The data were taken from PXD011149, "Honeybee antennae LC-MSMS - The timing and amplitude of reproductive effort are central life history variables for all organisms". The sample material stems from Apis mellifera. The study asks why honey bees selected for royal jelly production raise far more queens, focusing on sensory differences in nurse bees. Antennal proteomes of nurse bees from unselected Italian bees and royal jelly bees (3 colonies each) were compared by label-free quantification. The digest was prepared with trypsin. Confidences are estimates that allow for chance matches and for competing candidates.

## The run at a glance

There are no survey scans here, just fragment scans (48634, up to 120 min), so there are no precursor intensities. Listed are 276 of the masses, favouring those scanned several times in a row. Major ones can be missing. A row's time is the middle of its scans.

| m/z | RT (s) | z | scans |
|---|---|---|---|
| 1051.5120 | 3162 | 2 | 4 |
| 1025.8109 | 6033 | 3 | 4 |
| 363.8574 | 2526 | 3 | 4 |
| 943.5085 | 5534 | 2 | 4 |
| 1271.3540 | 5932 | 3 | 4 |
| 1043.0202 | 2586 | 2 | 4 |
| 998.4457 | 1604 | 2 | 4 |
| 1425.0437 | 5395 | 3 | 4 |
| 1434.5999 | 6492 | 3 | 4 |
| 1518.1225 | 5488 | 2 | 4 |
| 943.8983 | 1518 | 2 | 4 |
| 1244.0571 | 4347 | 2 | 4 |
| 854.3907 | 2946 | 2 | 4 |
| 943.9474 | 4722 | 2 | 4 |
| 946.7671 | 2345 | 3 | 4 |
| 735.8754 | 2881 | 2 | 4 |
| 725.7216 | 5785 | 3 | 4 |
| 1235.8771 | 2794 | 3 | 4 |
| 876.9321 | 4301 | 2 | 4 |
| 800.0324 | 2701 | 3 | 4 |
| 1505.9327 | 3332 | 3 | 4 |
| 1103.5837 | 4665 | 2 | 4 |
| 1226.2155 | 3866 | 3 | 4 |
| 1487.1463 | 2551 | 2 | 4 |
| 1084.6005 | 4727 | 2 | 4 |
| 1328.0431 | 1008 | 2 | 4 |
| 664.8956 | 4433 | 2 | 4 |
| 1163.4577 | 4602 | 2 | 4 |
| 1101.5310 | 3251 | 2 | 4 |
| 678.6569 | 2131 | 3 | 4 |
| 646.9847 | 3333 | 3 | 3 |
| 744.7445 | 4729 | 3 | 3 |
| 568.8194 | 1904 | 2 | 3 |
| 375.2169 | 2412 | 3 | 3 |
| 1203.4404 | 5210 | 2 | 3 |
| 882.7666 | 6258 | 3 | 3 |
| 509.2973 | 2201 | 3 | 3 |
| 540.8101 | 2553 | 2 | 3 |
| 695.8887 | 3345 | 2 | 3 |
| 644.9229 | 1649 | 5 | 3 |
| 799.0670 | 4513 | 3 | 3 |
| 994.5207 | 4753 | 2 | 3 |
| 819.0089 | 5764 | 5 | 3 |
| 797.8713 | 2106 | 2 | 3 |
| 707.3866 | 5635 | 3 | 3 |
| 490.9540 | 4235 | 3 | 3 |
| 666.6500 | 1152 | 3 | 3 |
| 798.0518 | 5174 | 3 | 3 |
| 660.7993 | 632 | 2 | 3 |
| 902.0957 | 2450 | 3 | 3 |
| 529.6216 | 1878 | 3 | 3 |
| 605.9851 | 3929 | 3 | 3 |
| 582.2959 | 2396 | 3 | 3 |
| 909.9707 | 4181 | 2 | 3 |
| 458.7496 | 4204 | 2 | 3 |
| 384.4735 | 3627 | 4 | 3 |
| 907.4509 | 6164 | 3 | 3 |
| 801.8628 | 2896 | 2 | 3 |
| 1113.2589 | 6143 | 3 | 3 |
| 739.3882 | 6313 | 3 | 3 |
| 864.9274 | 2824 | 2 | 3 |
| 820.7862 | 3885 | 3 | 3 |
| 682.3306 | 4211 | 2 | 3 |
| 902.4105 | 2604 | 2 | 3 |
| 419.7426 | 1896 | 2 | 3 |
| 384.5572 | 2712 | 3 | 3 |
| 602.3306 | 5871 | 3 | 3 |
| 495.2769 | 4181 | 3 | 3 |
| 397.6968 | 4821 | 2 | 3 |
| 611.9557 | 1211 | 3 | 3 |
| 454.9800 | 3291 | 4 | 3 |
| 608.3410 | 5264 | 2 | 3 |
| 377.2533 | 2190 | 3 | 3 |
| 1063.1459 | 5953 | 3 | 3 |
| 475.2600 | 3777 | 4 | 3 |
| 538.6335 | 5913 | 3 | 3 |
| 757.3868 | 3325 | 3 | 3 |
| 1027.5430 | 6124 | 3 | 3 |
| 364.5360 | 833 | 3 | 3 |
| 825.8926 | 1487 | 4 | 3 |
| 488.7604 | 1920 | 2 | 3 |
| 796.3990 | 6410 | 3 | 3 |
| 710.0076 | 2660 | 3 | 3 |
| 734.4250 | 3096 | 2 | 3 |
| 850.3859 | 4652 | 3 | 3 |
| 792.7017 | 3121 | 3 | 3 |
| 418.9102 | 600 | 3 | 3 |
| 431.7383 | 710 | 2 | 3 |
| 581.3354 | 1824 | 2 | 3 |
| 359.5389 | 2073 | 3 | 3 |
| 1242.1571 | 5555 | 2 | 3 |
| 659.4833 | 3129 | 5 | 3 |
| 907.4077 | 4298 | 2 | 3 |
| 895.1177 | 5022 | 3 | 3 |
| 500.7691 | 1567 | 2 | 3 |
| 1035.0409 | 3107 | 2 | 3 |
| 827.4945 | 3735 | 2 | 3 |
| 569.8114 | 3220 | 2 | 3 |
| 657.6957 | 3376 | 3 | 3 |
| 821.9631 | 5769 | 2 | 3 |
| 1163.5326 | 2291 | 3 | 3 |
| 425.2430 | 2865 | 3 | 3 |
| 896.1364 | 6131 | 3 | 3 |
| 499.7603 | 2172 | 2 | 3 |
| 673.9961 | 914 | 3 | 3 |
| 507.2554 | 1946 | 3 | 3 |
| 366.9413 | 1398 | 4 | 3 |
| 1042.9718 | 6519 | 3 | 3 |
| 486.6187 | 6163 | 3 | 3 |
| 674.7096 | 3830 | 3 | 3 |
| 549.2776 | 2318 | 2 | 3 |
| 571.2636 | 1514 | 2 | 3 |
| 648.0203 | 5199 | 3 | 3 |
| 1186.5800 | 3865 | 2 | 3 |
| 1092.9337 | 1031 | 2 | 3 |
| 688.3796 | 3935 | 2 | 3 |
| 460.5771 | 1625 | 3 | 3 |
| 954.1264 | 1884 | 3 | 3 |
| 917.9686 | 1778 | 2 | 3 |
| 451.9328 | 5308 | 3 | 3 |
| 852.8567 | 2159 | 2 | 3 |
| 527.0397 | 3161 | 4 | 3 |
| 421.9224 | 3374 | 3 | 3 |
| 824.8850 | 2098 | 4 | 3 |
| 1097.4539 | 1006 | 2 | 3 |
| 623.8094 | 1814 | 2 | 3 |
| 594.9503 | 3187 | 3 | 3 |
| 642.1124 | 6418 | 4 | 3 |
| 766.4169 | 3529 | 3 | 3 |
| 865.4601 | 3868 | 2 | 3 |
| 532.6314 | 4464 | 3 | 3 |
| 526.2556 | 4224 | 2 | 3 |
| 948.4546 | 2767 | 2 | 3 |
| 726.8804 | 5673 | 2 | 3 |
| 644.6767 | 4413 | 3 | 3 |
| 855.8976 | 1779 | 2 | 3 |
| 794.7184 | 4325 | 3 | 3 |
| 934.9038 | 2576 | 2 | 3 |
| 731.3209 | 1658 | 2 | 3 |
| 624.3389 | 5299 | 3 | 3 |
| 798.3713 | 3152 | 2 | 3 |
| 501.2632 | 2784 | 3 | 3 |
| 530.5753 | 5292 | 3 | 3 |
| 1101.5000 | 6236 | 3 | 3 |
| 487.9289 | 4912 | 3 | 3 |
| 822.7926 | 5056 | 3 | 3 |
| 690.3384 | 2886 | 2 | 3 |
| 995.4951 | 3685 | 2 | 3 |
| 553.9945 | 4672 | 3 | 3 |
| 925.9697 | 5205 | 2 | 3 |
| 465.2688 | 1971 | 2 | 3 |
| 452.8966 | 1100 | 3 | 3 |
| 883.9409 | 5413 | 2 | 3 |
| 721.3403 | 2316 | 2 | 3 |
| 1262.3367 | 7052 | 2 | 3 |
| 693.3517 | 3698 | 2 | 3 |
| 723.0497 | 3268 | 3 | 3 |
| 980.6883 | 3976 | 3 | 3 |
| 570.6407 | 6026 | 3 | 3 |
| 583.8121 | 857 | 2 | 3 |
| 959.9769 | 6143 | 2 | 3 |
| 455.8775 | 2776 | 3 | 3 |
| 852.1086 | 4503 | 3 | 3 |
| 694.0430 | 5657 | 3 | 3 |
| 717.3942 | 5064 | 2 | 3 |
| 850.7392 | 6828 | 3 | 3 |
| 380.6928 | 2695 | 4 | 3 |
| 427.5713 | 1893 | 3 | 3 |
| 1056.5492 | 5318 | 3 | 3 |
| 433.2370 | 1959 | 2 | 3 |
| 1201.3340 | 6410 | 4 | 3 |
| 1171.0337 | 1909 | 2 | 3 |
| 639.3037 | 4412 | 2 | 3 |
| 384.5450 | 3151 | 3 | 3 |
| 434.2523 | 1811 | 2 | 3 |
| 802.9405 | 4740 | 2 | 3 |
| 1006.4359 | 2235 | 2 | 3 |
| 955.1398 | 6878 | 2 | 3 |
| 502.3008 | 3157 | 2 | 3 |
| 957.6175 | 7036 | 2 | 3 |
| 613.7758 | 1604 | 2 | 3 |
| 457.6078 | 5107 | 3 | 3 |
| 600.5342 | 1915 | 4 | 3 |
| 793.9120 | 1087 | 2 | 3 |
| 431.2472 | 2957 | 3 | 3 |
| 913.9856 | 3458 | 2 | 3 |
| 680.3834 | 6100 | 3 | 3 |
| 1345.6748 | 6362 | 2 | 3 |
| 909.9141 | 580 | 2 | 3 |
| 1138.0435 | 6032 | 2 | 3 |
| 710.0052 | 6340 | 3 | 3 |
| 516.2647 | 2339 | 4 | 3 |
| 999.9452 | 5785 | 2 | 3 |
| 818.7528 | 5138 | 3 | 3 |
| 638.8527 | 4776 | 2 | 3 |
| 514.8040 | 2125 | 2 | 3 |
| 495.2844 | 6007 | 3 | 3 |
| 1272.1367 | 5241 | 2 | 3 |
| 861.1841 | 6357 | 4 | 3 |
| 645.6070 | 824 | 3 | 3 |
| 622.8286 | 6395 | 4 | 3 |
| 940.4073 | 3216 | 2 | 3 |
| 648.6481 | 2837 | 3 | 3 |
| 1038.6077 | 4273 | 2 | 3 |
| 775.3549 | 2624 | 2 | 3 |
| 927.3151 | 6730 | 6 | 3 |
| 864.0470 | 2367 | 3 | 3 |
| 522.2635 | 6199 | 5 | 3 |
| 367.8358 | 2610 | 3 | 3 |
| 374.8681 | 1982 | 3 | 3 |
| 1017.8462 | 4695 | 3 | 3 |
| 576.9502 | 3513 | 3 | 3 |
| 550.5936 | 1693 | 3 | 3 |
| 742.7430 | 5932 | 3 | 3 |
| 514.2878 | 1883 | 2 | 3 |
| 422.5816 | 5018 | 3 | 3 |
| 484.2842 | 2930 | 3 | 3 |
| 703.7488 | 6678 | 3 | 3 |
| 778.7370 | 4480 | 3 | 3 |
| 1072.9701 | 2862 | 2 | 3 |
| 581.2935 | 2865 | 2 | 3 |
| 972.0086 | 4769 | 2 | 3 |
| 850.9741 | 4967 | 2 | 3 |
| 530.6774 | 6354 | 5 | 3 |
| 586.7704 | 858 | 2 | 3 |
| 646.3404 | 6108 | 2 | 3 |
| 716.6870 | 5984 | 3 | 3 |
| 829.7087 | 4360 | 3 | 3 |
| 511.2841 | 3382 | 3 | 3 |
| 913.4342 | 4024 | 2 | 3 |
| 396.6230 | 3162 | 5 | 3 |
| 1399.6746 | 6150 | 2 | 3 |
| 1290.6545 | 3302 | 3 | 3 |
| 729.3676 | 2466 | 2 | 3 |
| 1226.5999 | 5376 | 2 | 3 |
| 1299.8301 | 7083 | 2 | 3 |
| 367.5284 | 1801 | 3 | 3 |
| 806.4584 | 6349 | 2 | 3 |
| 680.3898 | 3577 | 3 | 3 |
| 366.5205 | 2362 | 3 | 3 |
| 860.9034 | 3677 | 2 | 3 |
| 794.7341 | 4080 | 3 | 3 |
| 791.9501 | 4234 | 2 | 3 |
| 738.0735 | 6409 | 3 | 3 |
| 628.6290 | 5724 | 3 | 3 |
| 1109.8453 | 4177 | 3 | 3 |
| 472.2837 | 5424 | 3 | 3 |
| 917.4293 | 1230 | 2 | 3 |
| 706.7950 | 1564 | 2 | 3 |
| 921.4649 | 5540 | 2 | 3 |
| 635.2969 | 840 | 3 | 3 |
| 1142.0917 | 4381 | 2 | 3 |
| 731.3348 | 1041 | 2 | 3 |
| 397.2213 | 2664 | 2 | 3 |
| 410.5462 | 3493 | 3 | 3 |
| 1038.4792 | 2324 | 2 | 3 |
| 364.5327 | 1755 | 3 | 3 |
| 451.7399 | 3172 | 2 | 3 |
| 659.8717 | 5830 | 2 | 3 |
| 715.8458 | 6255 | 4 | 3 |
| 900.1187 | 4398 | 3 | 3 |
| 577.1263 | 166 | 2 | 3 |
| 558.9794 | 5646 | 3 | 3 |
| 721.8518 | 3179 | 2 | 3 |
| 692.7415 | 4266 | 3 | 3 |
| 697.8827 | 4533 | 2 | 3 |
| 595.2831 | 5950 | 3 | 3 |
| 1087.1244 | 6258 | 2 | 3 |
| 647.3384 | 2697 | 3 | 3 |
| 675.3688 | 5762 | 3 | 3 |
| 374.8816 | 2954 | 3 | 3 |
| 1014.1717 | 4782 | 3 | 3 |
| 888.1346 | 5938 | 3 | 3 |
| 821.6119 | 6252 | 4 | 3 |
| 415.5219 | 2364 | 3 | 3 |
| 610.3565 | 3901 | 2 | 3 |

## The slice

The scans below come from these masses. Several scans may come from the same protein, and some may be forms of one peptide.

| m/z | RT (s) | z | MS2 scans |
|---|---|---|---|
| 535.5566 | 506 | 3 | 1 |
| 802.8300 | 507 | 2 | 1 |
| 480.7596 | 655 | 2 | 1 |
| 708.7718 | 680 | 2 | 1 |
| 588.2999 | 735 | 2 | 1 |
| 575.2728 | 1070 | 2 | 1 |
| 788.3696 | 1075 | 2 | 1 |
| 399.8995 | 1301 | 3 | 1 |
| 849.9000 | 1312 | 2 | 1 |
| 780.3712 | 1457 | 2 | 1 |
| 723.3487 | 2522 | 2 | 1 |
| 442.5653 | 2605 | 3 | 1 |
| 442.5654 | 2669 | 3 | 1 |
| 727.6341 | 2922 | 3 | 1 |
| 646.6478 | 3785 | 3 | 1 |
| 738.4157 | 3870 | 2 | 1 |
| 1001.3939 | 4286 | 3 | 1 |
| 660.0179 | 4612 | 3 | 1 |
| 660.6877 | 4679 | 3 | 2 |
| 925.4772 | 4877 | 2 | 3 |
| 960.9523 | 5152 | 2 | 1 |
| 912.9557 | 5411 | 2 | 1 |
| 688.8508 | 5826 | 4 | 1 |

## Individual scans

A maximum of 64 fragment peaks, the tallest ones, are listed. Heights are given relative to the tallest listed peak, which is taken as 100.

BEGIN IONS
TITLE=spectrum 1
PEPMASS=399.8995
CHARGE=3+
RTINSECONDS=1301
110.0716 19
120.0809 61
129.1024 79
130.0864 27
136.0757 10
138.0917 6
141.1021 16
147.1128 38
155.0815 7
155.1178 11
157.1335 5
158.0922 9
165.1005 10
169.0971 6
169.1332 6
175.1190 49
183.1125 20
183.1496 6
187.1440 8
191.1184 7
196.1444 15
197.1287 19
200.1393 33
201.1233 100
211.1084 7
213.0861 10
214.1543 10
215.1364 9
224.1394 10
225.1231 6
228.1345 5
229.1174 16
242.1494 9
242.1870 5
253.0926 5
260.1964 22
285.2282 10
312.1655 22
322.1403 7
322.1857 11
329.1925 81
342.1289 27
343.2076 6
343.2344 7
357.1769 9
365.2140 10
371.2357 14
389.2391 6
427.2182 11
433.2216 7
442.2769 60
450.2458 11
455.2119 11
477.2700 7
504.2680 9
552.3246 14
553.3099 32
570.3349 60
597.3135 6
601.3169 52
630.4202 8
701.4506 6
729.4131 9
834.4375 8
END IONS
What each peak is: y1-H2O+ 129.1024 | y1-NH3+ 130.0864 | y1+ 147.1128 | a2+ 200.1393 | b2-NH3+ 211.1084 | b2+ 228.1345 | y2-H2O+ 242.1870 | y2+ 260.1964 | y6++ 365.2140 | y3+ 389.2391 | y8-NH3++ 477.2700 | y4+ 504.2680 | y5+ 601.3169 | y6+ 729.4131
Proposed peptides:
  NIQLKPDEIK (secure)
Probably co-isolated: DLQIPGR (2+), giving y1+ 175.1190 | b2+ 229.1174 | y3+ 329.1925 | b3+ 357.1769 | y4+ 442.2769 | y5+ 570.3349

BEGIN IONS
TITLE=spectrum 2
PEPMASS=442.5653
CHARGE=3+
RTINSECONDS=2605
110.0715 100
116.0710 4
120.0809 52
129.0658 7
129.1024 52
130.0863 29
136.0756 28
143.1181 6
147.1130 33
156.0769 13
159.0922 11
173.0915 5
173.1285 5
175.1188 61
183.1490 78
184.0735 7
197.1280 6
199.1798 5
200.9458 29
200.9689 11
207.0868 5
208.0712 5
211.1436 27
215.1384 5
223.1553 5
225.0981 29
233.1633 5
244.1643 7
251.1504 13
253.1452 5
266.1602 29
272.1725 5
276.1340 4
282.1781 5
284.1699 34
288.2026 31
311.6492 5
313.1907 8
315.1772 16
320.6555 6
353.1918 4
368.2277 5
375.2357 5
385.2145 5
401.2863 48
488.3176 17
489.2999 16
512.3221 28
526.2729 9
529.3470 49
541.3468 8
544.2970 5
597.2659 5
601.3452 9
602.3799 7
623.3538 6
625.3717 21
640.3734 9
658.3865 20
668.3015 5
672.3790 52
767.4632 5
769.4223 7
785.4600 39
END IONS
What each peak is: H immonium 110.0715 | y1+ 175.1188 | b2-H2O+ 207.0868 | b2+ 225.0981 | y2+ 288.2026 | b3+ 353.1918 | y3+ 401.2863 | y4-NH3+ 512.3221 | y4+ 529.3470 | b5+ 597.2659 | y5-H2O+ 640.3734 | y5+ 658.3865 | b6+ 668.3015
Proposed peptides:
  SHKDEAEQLLR (secure)

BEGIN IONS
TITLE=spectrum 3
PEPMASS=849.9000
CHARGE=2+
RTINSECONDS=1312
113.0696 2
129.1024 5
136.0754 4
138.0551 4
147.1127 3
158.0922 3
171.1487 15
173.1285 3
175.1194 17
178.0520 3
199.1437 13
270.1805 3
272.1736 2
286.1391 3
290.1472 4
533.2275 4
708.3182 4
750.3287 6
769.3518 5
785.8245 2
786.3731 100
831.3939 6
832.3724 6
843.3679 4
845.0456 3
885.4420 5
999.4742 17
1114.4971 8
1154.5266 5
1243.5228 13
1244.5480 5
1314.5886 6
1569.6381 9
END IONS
What each peak is: y1-NH3+ 158.0922 | a2+ 171.1487 | y1+ 175.1194 | b2+ 199.1437 | b3+ 270.1805 | internal VAD 286.1391 | y2+ 290.1472 | y4+ 533.2275 | y7-NH3+ 769.3518 | y7+ 786.3731 | y8+ 885.4420 | y9+ 999.4742 | y10+ 1114.4971 | y12+ 1314.5886
Proposed peptides:
  VVADAEDNVPGVNEDR (secure)

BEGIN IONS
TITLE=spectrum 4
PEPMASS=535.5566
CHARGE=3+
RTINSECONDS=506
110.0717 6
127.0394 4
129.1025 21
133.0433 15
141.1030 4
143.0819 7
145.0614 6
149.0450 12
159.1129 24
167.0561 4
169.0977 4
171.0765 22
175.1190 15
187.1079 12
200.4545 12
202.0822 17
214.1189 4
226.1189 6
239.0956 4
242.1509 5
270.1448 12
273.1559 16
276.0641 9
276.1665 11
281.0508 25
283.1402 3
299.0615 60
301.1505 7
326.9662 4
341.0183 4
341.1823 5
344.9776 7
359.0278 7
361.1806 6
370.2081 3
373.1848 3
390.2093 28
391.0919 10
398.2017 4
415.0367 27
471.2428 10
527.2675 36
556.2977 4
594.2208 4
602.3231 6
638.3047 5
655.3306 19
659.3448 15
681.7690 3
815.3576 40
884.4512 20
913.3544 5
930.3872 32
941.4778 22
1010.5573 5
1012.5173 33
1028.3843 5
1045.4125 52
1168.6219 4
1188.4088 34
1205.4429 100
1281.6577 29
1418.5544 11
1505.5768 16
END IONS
What each peak is: H immonium 110.0717 | C(cam) immonium 133.0433 | internal SG 145.0614 | a2+ 159.1129 | b2-H2O+ 169.0977 | y1+ 175.1190 | b2+ 187.1079 | internal SGG 202.0822 | internal GGV 214.1189 | b3-H2O+ 226.1189 | a4+ 273.1559 | internal C[+57.0215]D 276.0641 | y2+ 276.1665 | b4-H2O+ 283.1402 | b4+ 301.1505 | y3-NH3+ 373.1848 | y3+ 390.2093 | internal C[+57.0215]DD 391.0919 | y4+ 527.2675 | y9-H2O++ 594.2208 | y5-NH3+ 638.3047 | y5+ 655.3306 | y6+ 815.3576 | y7-NH3+ 913.3544 | y7+ 930.3872 | y8-NH3+ 1028.3843 | y8+ 1045.4125 | y9-NH3+ 1188.4088 | y9+ 1205.4429 | y12+ 1418.5544 | y13+ 1505.5768
Proposed peptides:
  VSGGVC[+57.0215]DDC[+57.0215]QHNTR (secure)

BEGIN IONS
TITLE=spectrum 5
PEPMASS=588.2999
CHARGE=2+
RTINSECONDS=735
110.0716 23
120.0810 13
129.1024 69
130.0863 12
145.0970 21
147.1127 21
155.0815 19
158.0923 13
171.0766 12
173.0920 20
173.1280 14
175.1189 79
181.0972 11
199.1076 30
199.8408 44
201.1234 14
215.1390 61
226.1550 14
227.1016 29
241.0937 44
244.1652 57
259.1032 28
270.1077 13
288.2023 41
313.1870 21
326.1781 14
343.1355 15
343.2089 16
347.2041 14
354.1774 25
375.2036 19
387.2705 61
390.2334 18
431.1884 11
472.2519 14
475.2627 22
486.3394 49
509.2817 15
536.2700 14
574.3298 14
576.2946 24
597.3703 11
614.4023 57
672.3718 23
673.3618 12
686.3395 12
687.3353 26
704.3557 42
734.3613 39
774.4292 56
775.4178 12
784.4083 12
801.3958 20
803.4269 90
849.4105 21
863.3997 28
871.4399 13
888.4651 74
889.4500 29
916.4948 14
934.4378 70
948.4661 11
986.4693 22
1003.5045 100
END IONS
What each peak is: a2+ 145.0970 | b2-H2O+ 155.0815 | y1-NH3+ 158.0923 | b2+ 173.0920 | y1+ 175.1189 | b3-H2O+ 270.1077 | y2+ 288.2023 | y3+ 387.2705 | y4+ 486.3394 | y5-NH3+ 597.3703 | y5+ 614.4023 | y6+ 774.4292 | y7-NH3+ 871.4399 | y7+ 888.4651 | y8-NH3+ 986.4693 | y8+ 1003.5045
Proposed peptides:
  ATDNC[+57.0215]QVVIR (probable)

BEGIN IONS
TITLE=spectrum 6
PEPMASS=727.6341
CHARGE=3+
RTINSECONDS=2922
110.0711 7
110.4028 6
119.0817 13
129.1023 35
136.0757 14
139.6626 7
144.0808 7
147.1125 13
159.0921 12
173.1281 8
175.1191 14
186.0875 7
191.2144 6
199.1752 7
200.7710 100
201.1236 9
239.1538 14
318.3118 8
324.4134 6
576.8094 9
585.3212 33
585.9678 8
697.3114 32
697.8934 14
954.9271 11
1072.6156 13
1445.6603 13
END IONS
What each peak is: H immonium 110.0711 | W immonium 159.0921 | y1+ 175.1191 | y5+ 697.3114 | y11+ 1445.6603
Proposed peptides:
  TC[+57.0215]GQC[+57.0215]EPGFWNFPHC[+57.0215]QR (uncertain)

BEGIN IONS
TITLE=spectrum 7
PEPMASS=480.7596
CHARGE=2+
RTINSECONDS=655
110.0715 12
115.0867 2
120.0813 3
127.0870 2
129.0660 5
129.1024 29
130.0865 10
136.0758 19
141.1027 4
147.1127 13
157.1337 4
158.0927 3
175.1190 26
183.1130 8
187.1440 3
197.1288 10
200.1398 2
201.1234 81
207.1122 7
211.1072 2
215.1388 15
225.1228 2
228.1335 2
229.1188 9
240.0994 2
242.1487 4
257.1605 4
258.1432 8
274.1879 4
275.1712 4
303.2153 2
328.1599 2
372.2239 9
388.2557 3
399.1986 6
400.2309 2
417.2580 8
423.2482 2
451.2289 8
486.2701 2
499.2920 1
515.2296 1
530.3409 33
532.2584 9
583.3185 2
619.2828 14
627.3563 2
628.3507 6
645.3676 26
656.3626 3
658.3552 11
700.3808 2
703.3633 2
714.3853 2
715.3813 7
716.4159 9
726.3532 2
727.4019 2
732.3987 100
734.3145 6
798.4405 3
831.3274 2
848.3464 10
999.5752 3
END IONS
What each peak is: y1-NH3+ 158.0927 | y1+ 175.1190 | internal IN-CO 200.1398 | a2+ 201.1234 | b2-H2O+ 211.1072 | internal IN 228.1335 | b2+ 229.1188 | y4-NH3++ 257.1605 | y2+ 303.2153 | y3-NH3+ 400.2309 | y3+ 417.2580 | y7++ 423.2482 | y4+ 530.3409 | y5-H2O+ 627.3563 | y5+ 645.3676 | y6-H2O+ 714.3853 | y6-NH3+ 715.3813 | y6+ 732.3987
Proposed peptides:
  DLSDINKR (secure)

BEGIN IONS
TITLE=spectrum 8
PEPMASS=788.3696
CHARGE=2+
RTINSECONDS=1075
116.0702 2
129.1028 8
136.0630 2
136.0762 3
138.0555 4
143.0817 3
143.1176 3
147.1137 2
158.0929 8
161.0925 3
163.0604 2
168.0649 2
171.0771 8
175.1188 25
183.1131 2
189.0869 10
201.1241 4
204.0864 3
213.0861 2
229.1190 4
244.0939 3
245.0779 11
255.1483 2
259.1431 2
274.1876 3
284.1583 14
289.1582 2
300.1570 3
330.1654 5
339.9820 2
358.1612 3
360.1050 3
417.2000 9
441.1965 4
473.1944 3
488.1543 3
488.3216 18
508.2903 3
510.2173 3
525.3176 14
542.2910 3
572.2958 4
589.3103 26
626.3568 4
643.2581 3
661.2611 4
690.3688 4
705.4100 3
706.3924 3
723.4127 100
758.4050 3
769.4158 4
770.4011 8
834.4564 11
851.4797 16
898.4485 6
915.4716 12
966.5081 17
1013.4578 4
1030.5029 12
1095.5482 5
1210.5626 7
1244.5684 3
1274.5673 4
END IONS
What each peak is: y1-NH3+ 158.0929 | a2+ 161.0925 | b2-H2O+ 171.0771 | y1+ 175.1188 | b2+ 189.0869 | y2+ 274.1876 | b3-H2O+ 284.1583 | internal TLD 330.1654 | internal LDE 358.1612 | internal DED 360.1050 | b4+ 417.2000 | y5-CH4SO+ 525.3176 | y5+ 589.3103 | b6-H2O+ 643.2581 | b6+ 661.2611 | y6+ 690.3688 | y7-CH4SO+ 723.4127 | y8-NH3+ 898.4485 | y8+ 915.4716 | y9-NH3+ 1013.4578 | y9+ 1030.5029 | y10-CH4SO+ 1095.5482 | y11-CH4SO+ 1210.5626 | y11+ 1274.5673
Proposed peptides:
  STLDEDQPTPAM[+15.9949]VR (secure)

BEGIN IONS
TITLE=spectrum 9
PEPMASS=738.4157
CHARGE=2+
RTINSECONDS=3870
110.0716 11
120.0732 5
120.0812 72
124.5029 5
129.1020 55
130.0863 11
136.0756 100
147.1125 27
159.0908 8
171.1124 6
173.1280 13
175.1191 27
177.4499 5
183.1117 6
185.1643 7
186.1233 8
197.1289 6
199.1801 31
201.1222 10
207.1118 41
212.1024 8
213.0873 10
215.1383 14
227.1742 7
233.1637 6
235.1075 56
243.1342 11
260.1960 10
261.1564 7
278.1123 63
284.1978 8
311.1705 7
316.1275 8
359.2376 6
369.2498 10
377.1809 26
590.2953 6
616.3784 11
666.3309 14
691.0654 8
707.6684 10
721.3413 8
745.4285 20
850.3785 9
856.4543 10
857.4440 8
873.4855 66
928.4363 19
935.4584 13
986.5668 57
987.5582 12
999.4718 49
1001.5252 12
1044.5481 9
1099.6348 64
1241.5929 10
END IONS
What each peak is: Y immonium 136.0756 | y1+ 175.1191 | b2+ 278.1123 | y3+ 359.2376 | b3+ 377.1809 | y6+ 616.3784 | y7+ 745.4285 | y8-NH3+ 856.4543 | y8+ 873.4855 | y9+ 986.5668 | y10+ 1099.6348
Proposed peptides:
  YNVLLQESGIALR (secure)

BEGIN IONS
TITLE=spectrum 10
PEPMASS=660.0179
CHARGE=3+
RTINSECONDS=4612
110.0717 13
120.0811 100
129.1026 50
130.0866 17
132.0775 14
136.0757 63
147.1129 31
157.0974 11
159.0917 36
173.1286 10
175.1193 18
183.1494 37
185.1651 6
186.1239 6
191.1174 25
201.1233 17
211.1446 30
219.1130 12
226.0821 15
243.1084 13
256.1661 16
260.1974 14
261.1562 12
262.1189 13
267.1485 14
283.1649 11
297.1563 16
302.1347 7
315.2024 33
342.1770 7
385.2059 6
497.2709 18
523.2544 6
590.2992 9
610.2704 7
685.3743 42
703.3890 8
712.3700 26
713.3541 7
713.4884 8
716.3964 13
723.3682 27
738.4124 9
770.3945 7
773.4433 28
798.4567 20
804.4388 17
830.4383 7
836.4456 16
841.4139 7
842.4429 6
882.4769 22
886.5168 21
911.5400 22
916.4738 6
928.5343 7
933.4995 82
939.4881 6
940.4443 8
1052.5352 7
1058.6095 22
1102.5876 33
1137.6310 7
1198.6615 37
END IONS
What each peak is: b2-H2O++ 120.0811 | y1-H2O+ 129.1026 | y1-NH3+ 130.0866 | Y immonium 136.0757 | y1+ 147.1129 | internal QGG 243.1084 | y2+ 261.1562 | b3-NH3+ 297.1563 | internal LGGN 342.1770 | y4+ 523.2544 | b8+ 712.3700 | y6+ 723.3682 | y15++ 804.4388 | y7+ 836.4456 | b10+ 882.4769 | b18++ 916.4738 | y8+ 933.4995
Proposed peptides:
  KQGGLGGNLGYPLLSDFNK (secure)

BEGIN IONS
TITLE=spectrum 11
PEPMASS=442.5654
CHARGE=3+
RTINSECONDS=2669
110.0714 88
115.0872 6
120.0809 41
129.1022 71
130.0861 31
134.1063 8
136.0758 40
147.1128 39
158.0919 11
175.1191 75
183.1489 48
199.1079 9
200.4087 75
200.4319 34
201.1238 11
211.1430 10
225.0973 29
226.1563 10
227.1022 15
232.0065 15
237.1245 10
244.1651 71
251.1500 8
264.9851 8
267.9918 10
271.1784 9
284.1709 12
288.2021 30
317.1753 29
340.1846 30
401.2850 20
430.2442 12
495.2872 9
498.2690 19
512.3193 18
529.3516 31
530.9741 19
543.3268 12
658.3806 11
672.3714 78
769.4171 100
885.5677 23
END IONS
The same precursor as scan 2. The peaks in common include scan 2's b2+, y1+, y2+, y3+, y4+ and y5+.
What each peak is: H immonium 110.0714 | y1-NH3+ 158.0919 | y1+ 175.1191 | b2+ 225.0973 | y2-NH3+ 271.1784 | y2+ 288.2021 | y3+ 401.2850 | y4-NH3+ 512.3193 | y4+ 529.3516 | y5+ 658.3806
Proposed peptides:
  SHKDEAEQLLR (secure)

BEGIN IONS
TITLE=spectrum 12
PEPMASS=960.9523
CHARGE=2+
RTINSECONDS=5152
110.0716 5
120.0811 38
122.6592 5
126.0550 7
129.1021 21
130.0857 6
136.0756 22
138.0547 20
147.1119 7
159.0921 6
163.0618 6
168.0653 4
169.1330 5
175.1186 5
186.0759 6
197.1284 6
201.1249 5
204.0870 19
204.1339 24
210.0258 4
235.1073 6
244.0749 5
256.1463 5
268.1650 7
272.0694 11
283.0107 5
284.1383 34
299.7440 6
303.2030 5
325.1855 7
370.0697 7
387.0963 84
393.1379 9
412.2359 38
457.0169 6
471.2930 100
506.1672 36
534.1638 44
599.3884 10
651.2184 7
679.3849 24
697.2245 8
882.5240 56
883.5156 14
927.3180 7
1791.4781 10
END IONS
What each peak is: F immonium 120.0811 | y1-H2O+ 129.1021 | y1-NH3+ 130.0857 | Y immonium 136.0756 | y1+ 147.1119 | W immonium 159.0921 | y2+ 204.1339 | a2+ 244.0749 | internal PW-CO 256.1463 | internal PAV 268.1650 | b2+ 272.0694 | internal PW 284.1383 | y3+ 303.2030 | internal PAVG 325.1855 | b3-NH3+ 370.0697 | b3+ 387.0963 | internal YND 393.1379 | internal PWK 412.2359 | y5+ 471.2930 | a4+ 506.1672 | b4+ 534.1638 | y6+ 599.3884 | b5+ 697.2245 | y8+ 882.5240
Proposed peptides:
  C[+57.0215]Q[-17.0265]DFYNDLPWKPAVGK (favoured)

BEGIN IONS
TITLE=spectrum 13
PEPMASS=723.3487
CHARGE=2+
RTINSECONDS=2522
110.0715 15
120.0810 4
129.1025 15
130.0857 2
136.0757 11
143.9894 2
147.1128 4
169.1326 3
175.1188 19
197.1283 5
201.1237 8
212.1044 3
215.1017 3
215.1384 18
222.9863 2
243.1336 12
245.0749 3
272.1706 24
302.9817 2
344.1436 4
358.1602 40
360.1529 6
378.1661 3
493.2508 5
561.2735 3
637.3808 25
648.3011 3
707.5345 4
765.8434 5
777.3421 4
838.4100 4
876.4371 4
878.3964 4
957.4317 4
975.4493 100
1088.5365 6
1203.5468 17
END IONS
What each peak is: y1+ 175.1188 | a2+ 215.1384 | b2+ 243.1336 | internal ED 245.0749 | b3+ 358.1602 | y4+ 561.2735 | y5+ 648.3011 | y6+ 777.3421 | y7+ 878.3964 | y8-H2O+ 957.4317 | y8+ 975.4493 | y9+ 1088.5365 | y10+ 1203.5468
Proposed peptides:
  IEDLPTESAWER (secure)

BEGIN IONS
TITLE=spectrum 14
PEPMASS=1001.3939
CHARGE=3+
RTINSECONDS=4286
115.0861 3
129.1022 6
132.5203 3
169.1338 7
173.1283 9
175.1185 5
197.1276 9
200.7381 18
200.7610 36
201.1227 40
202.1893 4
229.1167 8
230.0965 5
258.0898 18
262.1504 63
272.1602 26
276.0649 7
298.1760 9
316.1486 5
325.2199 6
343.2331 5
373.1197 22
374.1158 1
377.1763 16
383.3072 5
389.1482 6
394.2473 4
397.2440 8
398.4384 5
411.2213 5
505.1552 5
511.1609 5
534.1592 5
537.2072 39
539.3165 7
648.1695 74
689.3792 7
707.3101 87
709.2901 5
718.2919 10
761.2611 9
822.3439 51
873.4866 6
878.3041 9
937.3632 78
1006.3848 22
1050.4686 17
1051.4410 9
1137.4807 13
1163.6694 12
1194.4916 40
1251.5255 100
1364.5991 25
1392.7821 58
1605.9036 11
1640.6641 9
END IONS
What each peak is: y1+ 175.1185 | a2+ 201.1227 | b2+ 229.1167 | internal PC[+57.0215]-CO 230.0965 | internal PC[+57.0215] 258.0898 | y2+ 262.1504 | internal C[+57.0215]D 276.0649 | b3+ 316.1486 | y3+ 377.1763 | internal C[+57.0215]DL 389.1482 | y4+ 537.2072 | internal PC[+57.0215]DC[+57.0215]D 648.1695 | y6+ 707.3101 | b7+ 718.2919 | internal PC[+57.0215]DC[+57.0215]DL 761.2611 | y7+ 822.3439 | b8+ 878.3041 | y8+ 937.3632 | y18++ 1006.3848 | y10+ 1137.4807 | y11+ 1194.4916 | y12+ 1251.5255 | y13+ 1364.5991
Proposed peptides:
  DISDSEAC[+57.0215]LPC[+57.0215]DC[+57.0215]DLGGSLDDGIC[+57.0215]DSR (secure)

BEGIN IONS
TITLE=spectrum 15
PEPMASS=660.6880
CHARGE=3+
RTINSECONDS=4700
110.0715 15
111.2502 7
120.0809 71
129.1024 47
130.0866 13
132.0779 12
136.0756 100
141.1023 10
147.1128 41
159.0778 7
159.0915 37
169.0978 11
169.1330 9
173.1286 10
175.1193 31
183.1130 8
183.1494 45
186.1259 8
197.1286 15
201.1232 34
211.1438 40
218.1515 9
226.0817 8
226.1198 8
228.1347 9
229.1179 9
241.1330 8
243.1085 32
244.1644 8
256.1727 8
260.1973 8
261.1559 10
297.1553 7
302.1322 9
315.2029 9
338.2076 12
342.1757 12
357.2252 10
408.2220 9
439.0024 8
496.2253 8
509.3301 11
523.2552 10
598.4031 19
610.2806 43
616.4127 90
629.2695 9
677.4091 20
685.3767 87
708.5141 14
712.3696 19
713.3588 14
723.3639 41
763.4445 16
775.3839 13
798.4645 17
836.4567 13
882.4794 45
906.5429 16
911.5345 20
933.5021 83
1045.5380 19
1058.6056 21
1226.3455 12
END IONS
What each peak is: b2-H2O++ 120.0809 | y1-H2O+ 129.1024 | y1-NH3+ 130.0866 | Y immonium 136.0756 | y1+ 147.1128 | internal GGL 228.1347 | internal QGG 243.1085 | y2+ 261.1559 | b3-NH3+ 297.1553 | internal LGGN 342.1757 | y3+ 408.2220 | y4+ 523.2552 | y5+ 610.2806 | b8+ 712.3696 | y6+ 723.3639 | y7+ 836.4567 | b10+ 882.4794 | y8+ 933.5021 | b11+ 1045.5380
Proposed peptides:
  KQGGLGGNLGYPLLSDFNK with an M+2 precursor (secure)

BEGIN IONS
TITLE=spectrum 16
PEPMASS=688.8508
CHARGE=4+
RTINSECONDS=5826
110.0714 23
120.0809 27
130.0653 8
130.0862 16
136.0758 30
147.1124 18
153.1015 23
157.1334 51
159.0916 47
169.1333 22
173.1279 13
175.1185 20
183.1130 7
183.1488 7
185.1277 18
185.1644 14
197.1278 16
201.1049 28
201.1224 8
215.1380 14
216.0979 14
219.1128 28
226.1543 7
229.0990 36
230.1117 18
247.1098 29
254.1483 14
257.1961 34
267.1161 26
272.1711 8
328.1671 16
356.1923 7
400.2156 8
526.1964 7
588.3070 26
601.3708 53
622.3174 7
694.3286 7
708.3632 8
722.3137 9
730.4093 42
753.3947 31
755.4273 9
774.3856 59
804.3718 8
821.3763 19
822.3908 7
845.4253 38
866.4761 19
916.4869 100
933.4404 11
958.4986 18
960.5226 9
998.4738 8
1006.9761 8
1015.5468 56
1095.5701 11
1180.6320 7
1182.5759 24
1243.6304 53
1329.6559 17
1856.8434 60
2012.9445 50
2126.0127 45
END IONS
What each peak is: H immonium 110.0714 | F immonium 120.0809 | a2+ 157.1334 | W immonium 159.0916 | y1+ 175.1185 | b2+ 185.1277 | y2+ 272.1711 | y3-NH3+ 356.1923 | b4+ 400.2156 | y5+ 588.3070 | y6+ 774.3856 | y7+ 845.4253 | y8+ 958.4986 | y18-NH3++ 998.4738 | y18++ 1006.9761 | y9+ 1095.5701 | y10+ 1182.5759 | y11+ 1329.6559 | y16+ 1856.8434 | y18+ 2012.9445 | y19+ 2126.0127
Proposed peptides:
  ALNTQVIGVSTDSHFSHLAWTNTPR (secure)
Probably co-isolated: YMSSGPVVPMVWEGLNAVK (3+), giving y1+ 147.1124 | b5+ 526.1964 | b7+ 722.3137 | y7+ 730.4093 | b8+ 821.3763 | y8+ 916.4869 | y9+ 1015.5468

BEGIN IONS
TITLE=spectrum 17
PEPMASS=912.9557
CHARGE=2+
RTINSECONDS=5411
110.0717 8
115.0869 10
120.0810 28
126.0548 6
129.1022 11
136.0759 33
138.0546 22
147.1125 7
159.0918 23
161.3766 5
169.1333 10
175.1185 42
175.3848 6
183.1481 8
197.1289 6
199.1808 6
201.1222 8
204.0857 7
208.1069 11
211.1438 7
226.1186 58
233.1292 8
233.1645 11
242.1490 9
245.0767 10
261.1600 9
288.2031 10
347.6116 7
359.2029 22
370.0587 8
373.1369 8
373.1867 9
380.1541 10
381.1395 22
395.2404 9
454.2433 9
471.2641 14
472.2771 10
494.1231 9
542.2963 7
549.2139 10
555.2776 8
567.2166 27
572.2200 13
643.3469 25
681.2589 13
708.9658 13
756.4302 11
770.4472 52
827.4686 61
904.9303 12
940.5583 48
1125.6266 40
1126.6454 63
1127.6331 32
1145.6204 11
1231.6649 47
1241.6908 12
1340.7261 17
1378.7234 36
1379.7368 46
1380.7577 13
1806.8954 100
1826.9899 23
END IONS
What each peak is: W immonium 159.0918 | y1+ 175.1185 | b2-H2O+ 208.1069 | b2+ 226.1186 | b4-H2O+ 380.1541 | b4-NH3+ 381.1395 | y4-NH3+ 454.2433 | y4+ 471.2641 | y5+ 542.2963 | b5-NH3+ 567.2166 | y6+ 643.3469 | b6-H2O+ 681.2589 | y7+ 756.4302 | y8+ 827.4686 | y9+ 940.5583 | y10+ 1126.6454
Proposed peptides:
  QPGDWDWLALTAPAQR (secure)

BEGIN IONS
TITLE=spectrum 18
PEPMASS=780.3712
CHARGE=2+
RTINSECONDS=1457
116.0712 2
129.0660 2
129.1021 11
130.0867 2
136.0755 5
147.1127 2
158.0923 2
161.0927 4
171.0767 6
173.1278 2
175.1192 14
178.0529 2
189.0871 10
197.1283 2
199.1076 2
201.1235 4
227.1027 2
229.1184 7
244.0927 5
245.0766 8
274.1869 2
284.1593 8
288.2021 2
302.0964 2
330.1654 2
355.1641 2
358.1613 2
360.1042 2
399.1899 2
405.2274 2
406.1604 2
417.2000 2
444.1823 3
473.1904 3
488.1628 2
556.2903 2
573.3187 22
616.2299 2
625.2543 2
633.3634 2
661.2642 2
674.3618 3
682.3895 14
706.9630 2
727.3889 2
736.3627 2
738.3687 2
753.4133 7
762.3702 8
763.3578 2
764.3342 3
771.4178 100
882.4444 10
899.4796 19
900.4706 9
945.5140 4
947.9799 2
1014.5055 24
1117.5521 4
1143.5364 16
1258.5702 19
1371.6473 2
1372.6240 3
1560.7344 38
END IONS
Against scan 8, the neutral mass is about 16.00 Da lighter. Shared peaks include that scan's b2+, b4+, b6+, y1+ and y2+. Shifted by that mass: that scan's y5+ to 573.3187, y6+ to 674.3618, y8+ to 899.4796, y9+ to 1014.5055, y11+ to 1258.5702.
What each peak is: y1-NH3+ 158.0923 | a2+ 161.0927 | b2-H2O+ 171.0767 | y1+ 175.1192 | b2+ 189.0871 | internal PT 199.1076 | internal LD-CO 201.1235 | internal LD 229.1184 | internal DQ 244.0927 | internal DE 245.0766 | y2+ 274.1869 | b3-H2O+ 284.1593 | internal TLD 330.1654 | internal LDE 358.1613 | internal DED 360.1042 | b4-H2O+ 399.1899 | y3+ 405.2274 | b4+ 417.2000 | internal LDED 473.1904 | internal DEDQ 488.1628 | y5-NH3+ 556.2903 | y5+ 573.3187 | b6+ 661.2642 | y6+ 674.3618 | y7-H2O+ 753.4133 | y7+ 771.4178 | y8-NH3+ 882.4444 | y8+ 899.4796 | y9+ 1014.5055 | y10+ 1143.5364 | y11+ 1258.5702 | y12+ 1371.6473
Proposed peptides:
  STLDEDQPTPAMVR (secure)

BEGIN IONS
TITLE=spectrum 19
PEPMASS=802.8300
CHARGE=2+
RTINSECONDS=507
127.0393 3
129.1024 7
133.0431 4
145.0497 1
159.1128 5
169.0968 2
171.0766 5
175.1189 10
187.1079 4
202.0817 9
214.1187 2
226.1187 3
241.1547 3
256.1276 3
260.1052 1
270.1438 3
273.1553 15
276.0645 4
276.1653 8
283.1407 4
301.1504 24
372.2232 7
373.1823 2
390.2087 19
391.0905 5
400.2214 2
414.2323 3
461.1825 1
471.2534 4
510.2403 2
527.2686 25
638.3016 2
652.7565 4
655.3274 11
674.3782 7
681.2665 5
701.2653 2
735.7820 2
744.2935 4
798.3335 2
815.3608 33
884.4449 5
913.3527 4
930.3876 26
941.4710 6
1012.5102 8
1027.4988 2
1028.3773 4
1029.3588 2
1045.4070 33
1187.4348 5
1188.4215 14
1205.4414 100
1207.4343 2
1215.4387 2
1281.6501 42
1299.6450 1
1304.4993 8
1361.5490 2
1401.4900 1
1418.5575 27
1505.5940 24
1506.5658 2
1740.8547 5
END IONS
The same neutral mass as scan 4, at another charge and at about the same time. Recurring here: scan 4's y4+, y5+, y6+, y7+, y8+, y9+, y12+ and y13+.
What each peak is: C(cam) immonium 133.0431 | a2+ 159.1128 | b2-H2O+ 169.0968 | y1+ 175.1189 | b2+ 187.1079 | internal SGG 202.0817 | internal GGV 214.1187 | b3-H2O+ 226.1187 | internal VC[+57.0215] 260.1052 | a4+ 273.1553 | internal C[+57.0215]D 276.0645 | y2+ 276.1653 | b4-H2O+ 283.1407 | b4+ 301.1504 | a5+ 372.2232 | y3-NH3+ 373.1823 | y3+ 390.2087 | internal C[+57.0215]DD 391.0905 | b5+ 400.2214 | y4-NH3+ 510.2403 | y4+ 527.2686 | y5-NH3+ 638.3016 | y10++ 652.7565 | y5+ 655.3274 | y11++ 681.2665 | y12-NH3++ 701.2653 | y13-H2O++ 744.2935 | y6-NH3+ 798.3335 | y6+ 815.3608 | y7-NH3+ 913.3527 | y7+ 930.3876 | y8-NH3+ 1028.3773 | y8+ 1045.4070 | y9-H2O+ 1187.4348 | y9-NH3+ 1188.4215 | y9+ 1205.4414 | b11+ 1215.4387 | y10+ 1304.4993 | y11+ 1361.5490 | y12+ 1418.5575 | y13+ 1505.5940
Proposed peptides:
  VSGGVC[+57.0215]DDC[+57.0215]QHNTR (secure)

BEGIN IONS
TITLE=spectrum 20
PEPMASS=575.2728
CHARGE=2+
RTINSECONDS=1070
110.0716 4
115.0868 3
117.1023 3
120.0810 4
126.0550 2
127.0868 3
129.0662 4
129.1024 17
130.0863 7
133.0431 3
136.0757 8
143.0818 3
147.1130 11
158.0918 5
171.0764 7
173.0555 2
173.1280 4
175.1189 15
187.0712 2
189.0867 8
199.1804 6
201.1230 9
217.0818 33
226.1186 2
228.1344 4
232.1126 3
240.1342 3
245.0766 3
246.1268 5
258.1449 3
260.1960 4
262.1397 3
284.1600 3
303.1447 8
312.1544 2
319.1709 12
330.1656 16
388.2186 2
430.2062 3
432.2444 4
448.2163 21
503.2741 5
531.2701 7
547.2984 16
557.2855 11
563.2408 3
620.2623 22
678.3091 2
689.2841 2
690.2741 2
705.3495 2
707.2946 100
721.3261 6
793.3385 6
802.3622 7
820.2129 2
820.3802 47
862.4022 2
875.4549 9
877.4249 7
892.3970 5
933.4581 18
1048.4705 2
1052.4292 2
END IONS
What each peak is: y1-NH3+ 158.0918 | internal GD 173.0555 | internal LS-CO 173.1280 | y1+ 175.1189 | a2+ 189.0867 | internal LS 201.1230 | b2+ 217.0818 | internal LSG-H2O 240.1342 | internal DE 245.0766 | internal LSG 258.1449 | b3-H2O+ 312.1544 | y3+ 319.1709 | b3+ 330.1656 | y4-H2O+ 430.2062 | y4+ 448.2163 | y5+ 563.2408 | y6+ 620.2623 | y7-H2O+ 689.2841 | y7-NH3+ 690.2741 | y7+ 707.2946 | y8-H2O+ 802.3622 | y8+ 820.3802 | y9+ 933.4581
Proposed peptides:
  TDLLSGDESGR (secure)

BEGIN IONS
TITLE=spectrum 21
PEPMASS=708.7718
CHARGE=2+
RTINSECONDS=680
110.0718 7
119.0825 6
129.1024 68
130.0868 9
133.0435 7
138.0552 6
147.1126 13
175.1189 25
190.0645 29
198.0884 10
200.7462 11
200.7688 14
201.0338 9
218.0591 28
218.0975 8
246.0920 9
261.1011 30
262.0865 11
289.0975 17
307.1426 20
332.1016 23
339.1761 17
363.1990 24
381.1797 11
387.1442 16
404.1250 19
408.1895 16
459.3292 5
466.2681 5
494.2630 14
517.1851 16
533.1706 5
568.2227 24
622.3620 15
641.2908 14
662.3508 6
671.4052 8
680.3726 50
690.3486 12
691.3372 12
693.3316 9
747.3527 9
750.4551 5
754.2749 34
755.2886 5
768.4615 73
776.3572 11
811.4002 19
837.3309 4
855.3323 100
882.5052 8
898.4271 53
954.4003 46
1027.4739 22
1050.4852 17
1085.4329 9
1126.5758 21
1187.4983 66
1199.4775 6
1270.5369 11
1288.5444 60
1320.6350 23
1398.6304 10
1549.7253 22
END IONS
What each peak is: y1-H2O+ 129.1024 | y1-NH3+ 130.0868 | C(cam) immonium 133.0435 | y1+ 147.1126 | a2+ 190.0645 | b2+ 218.0591 | y2+ 307.1426 | b3+ 332.1016 | y3+ 408.1895 | y4+ 568.2227 | y7+ 855.3323 | y8+ 954.4003 | y9+ 1085.4329 | y10+ 1199.4775
Proposed peptides:
  GC[+57.0215]NMVTGEC[+57.0215]TC[+57.0215]K (secure)

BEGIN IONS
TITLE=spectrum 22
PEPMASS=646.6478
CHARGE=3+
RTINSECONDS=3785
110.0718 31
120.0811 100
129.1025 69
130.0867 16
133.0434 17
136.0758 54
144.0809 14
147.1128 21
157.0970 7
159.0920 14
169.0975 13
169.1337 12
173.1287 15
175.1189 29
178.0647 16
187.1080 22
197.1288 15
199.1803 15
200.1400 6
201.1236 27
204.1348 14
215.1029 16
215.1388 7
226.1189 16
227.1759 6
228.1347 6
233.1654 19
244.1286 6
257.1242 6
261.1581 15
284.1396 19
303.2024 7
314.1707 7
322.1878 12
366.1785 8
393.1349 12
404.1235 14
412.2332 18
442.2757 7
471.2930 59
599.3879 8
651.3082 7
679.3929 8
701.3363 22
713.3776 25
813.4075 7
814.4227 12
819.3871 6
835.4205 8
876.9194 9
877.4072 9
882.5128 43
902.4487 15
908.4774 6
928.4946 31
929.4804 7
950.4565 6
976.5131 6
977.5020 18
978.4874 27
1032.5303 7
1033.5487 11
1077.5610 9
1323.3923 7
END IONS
What each peak is: F immonium 120.0811 | y1-H2O+ 129.1025 | y1-NH3+ 130.0867 | a1+ 133.0434 | Y immonium 136.0758 | y1+ 147.1128 | W immonium 159.0920 | y2-NH3+ 187.1080 | y2+ 204.1348 | internal AVG 228.1347 | y3+ 303.2024 | b3+ 404.1235 | internal PWK 412.2332 | y5+ 471.2930 | y6+ 599.3879 | internal PWKPAV 679.3929 | y8+ 882.5128
Proposed peptides:
  C[+57.0215]QDFYNDLPWKPAVGK (probable)

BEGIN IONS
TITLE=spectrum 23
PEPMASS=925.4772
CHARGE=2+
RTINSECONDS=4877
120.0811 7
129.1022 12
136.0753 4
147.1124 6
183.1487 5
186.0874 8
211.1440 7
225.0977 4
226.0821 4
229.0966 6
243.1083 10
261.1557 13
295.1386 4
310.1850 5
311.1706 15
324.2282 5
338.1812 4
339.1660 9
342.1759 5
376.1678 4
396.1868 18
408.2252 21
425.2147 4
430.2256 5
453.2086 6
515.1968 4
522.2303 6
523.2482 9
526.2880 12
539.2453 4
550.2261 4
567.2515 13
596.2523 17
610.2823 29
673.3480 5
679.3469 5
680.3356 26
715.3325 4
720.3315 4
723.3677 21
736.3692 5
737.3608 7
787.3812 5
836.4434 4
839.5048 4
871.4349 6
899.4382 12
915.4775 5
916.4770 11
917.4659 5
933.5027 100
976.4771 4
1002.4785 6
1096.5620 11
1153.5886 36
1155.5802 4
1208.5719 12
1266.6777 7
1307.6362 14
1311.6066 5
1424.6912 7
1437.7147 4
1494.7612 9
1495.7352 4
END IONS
Against scan 10, the neutral mass is about 128.09 Da lighter. The peaks in common include scan 10's y1+, y2+, y4+, y6+, y7+ and y8+.
What each peak is: F immonium 120.0811 | y1-H2O+ 129.1022 | Y immonium 136.0753 | y1+ 147.1124 | internal PL-CO 183.1487 | b2+ 186.0874 | internal PL 211.1440 | b3-H2O+ 225.0977 | b3-NH3+ 226.0821 | b3+ 243.1083 | y2+ 261.1557 | internal PLL 324.2282 | b4-H2O+ 338.1812 | b4-NH3+ 339.1660 | internal LGGN 342.1759 | b5-NH3+ 396.1868 | y3+ 408.2252 | b6-NH3+ 453.2086 | y4+ 523.2482 | internal PLLSD 526.2880 | b7-NH3+ 567.2515 | y5+ 610.2823 | b8-H2O+ 679.3469 | b8-NH3+ 680.3356 | y6+ 723.3677 | b9-H2O+ 736.3692 | b9-NH3+ 737.3608 | y7+ 836.4434 | b10-H2O+ 899.4382 | precursor-H2O++ 916.4770 | y8+ 933.5027 | y9+ 1096.5620 | y10+ 1153.5886 | y11+ 1266.6777 | y14+ 1494.7612
Proposed peptides:
  QGGLGGNLGYPLLSDFNK (secure)

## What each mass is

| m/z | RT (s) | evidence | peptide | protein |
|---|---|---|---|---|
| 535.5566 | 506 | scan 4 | VSGGVC[+57.0215]DDC[+57.0215]QHNTR | Laminin subunit beta-2 (A0A7M7H5U2) |
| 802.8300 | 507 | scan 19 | VSGGVC[+57.0215]DDC[+57.0215]QHNTR | Laminin subunit beta-2 (A0A7M7H5U2) |
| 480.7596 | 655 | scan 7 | DLSDINKR | Laminin subunit beta-2 (A0A7M7H5U2) |
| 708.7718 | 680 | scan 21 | GC[+57.0215]NMVTGEC[+57.0215]TC[+57.0215]K | Laminin subunit beta-2 (A0A7M7H5U2) |
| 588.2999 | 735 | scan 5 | ATDNC[+57.0215]QVVIR | Laminin subunit beta-2 (A0A7M7H5U2) |
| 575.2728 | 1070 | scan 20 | TDLLSGDESGR | Laminin subunit beta-2 (A0A7M7H5U2) |
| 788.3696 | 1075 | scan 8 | STLDEDQPTPAM[+15.9949]VR | Laminin subunit beta-2 (A0A7M7H5U2) |
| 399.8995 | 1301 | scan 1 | NIQLKPDEIK | Laminin subunit beta-2 (A0A7M7H5U2) |
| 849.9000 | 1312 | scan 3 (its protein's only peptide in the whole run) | VVADAEDNVPGVNEDR | Protein TRC8 homolog (A0A7M7MVY9) (rests on one peptide) |
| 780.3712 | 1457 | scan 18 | STLDEDQPTPAMVR | Laminin subunit beta-2 (A0A7M7H5U2) |
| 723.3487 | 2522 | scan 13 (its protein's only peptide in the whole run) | IEDLPTESAWER | Zinc finger CCCH domain-containing protein 18 (A0A7M7GU70) (rests on one peptide) |
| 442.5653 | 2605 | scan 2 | SHKDEAEQLLR | Laminin subunit beta-2 (A0A7M7H5U2) |
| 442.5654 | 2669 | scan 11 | SHKDEAEQLLR | Laminin subunit beta-2 (A0A7M7H5U2) |
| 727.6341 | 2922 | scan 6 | TC[+57.0215]GQC[+57.0215]EPGFWNFPHC[+57.0215]QR (uncertain) | Laminin subunit beta-2 (A0A7M7H5U2), if the peptide is right |
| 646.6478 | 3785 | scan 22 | C[+57.0215]QDFYNDLPWKPAVGK | Laminin subunit beta-2 (A0A7M7H5U2) |
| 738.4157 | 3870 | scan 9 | YNVLLQESGIALR | thioredoxin-dependent peroxiredoxin (A0A7M6UPE5) |
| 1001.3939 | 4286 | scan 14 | DISDSEAC[+57.0215]LPC[+57.0215]DC[+57.0215]DLGGSLDDGIC[+57.0215]DSR | Laminin subunit beta-2 (A0A7M7H5U2) |
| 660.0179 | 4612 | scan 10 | KQGGLGGNLGYPLLSDFNK | thioredoxin-dependent peroxiredoxin (A0A7M6UPE5) |
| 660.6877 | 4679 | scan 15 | KQGGLGGNLGYPLLSDFNK with an M+2 precursor | thioredoxin-dependent peroxiredoxin (A0A7M6UPE5) |
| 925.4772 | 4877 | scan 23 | QGGLGGNLGYPLLSDFNK | thioredoxin-dependent peroxiredoxin (A0A7M6UPE5) |
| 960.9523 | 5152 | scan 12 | C[+57.0215]Q[-17.0265]DFYNDLPWKPAVGK (uncertain) | Laminin subunit beta-2 (A0A7M7H5U2), if the peptide is right |
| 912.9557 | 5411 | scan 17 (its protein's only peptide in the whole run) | QPGDWDWLALTAPAQR | Metastasis-associated protein MTA3 isoform X1 (A0A7M7MGR6) (rests on one peptide) |
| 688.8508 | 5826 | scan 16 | ALNTQVIGVSTDSHFSHLAWTNTPR | thioredoxin-dependent peroxiredoxin (A0A7M6UPE5) |

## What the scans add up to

- Scans 1, 2, 4, 5, 7, 8, 11, 14, 18, 19, 20, 21 and 22: 10 peptides of Laminin subunit beta-2 (LOC726736, A0A7M7H5U2). These scans cover residues 343-358, 388-401, 419-456, 501-512, 594-603, 1467-1477, 1513-1520, 1523-1536 and 1546-1555 of its 1801 residues. Scans 6 and 12 may belong here too.
- Scans 9, 10, 15, 16 and 23: 4 peptides of thioredoxin-dependent peroxiredoxin (408540, A0A7M6UPE5). These scans cover residues 110-153 and 159-171 of its 242 residues.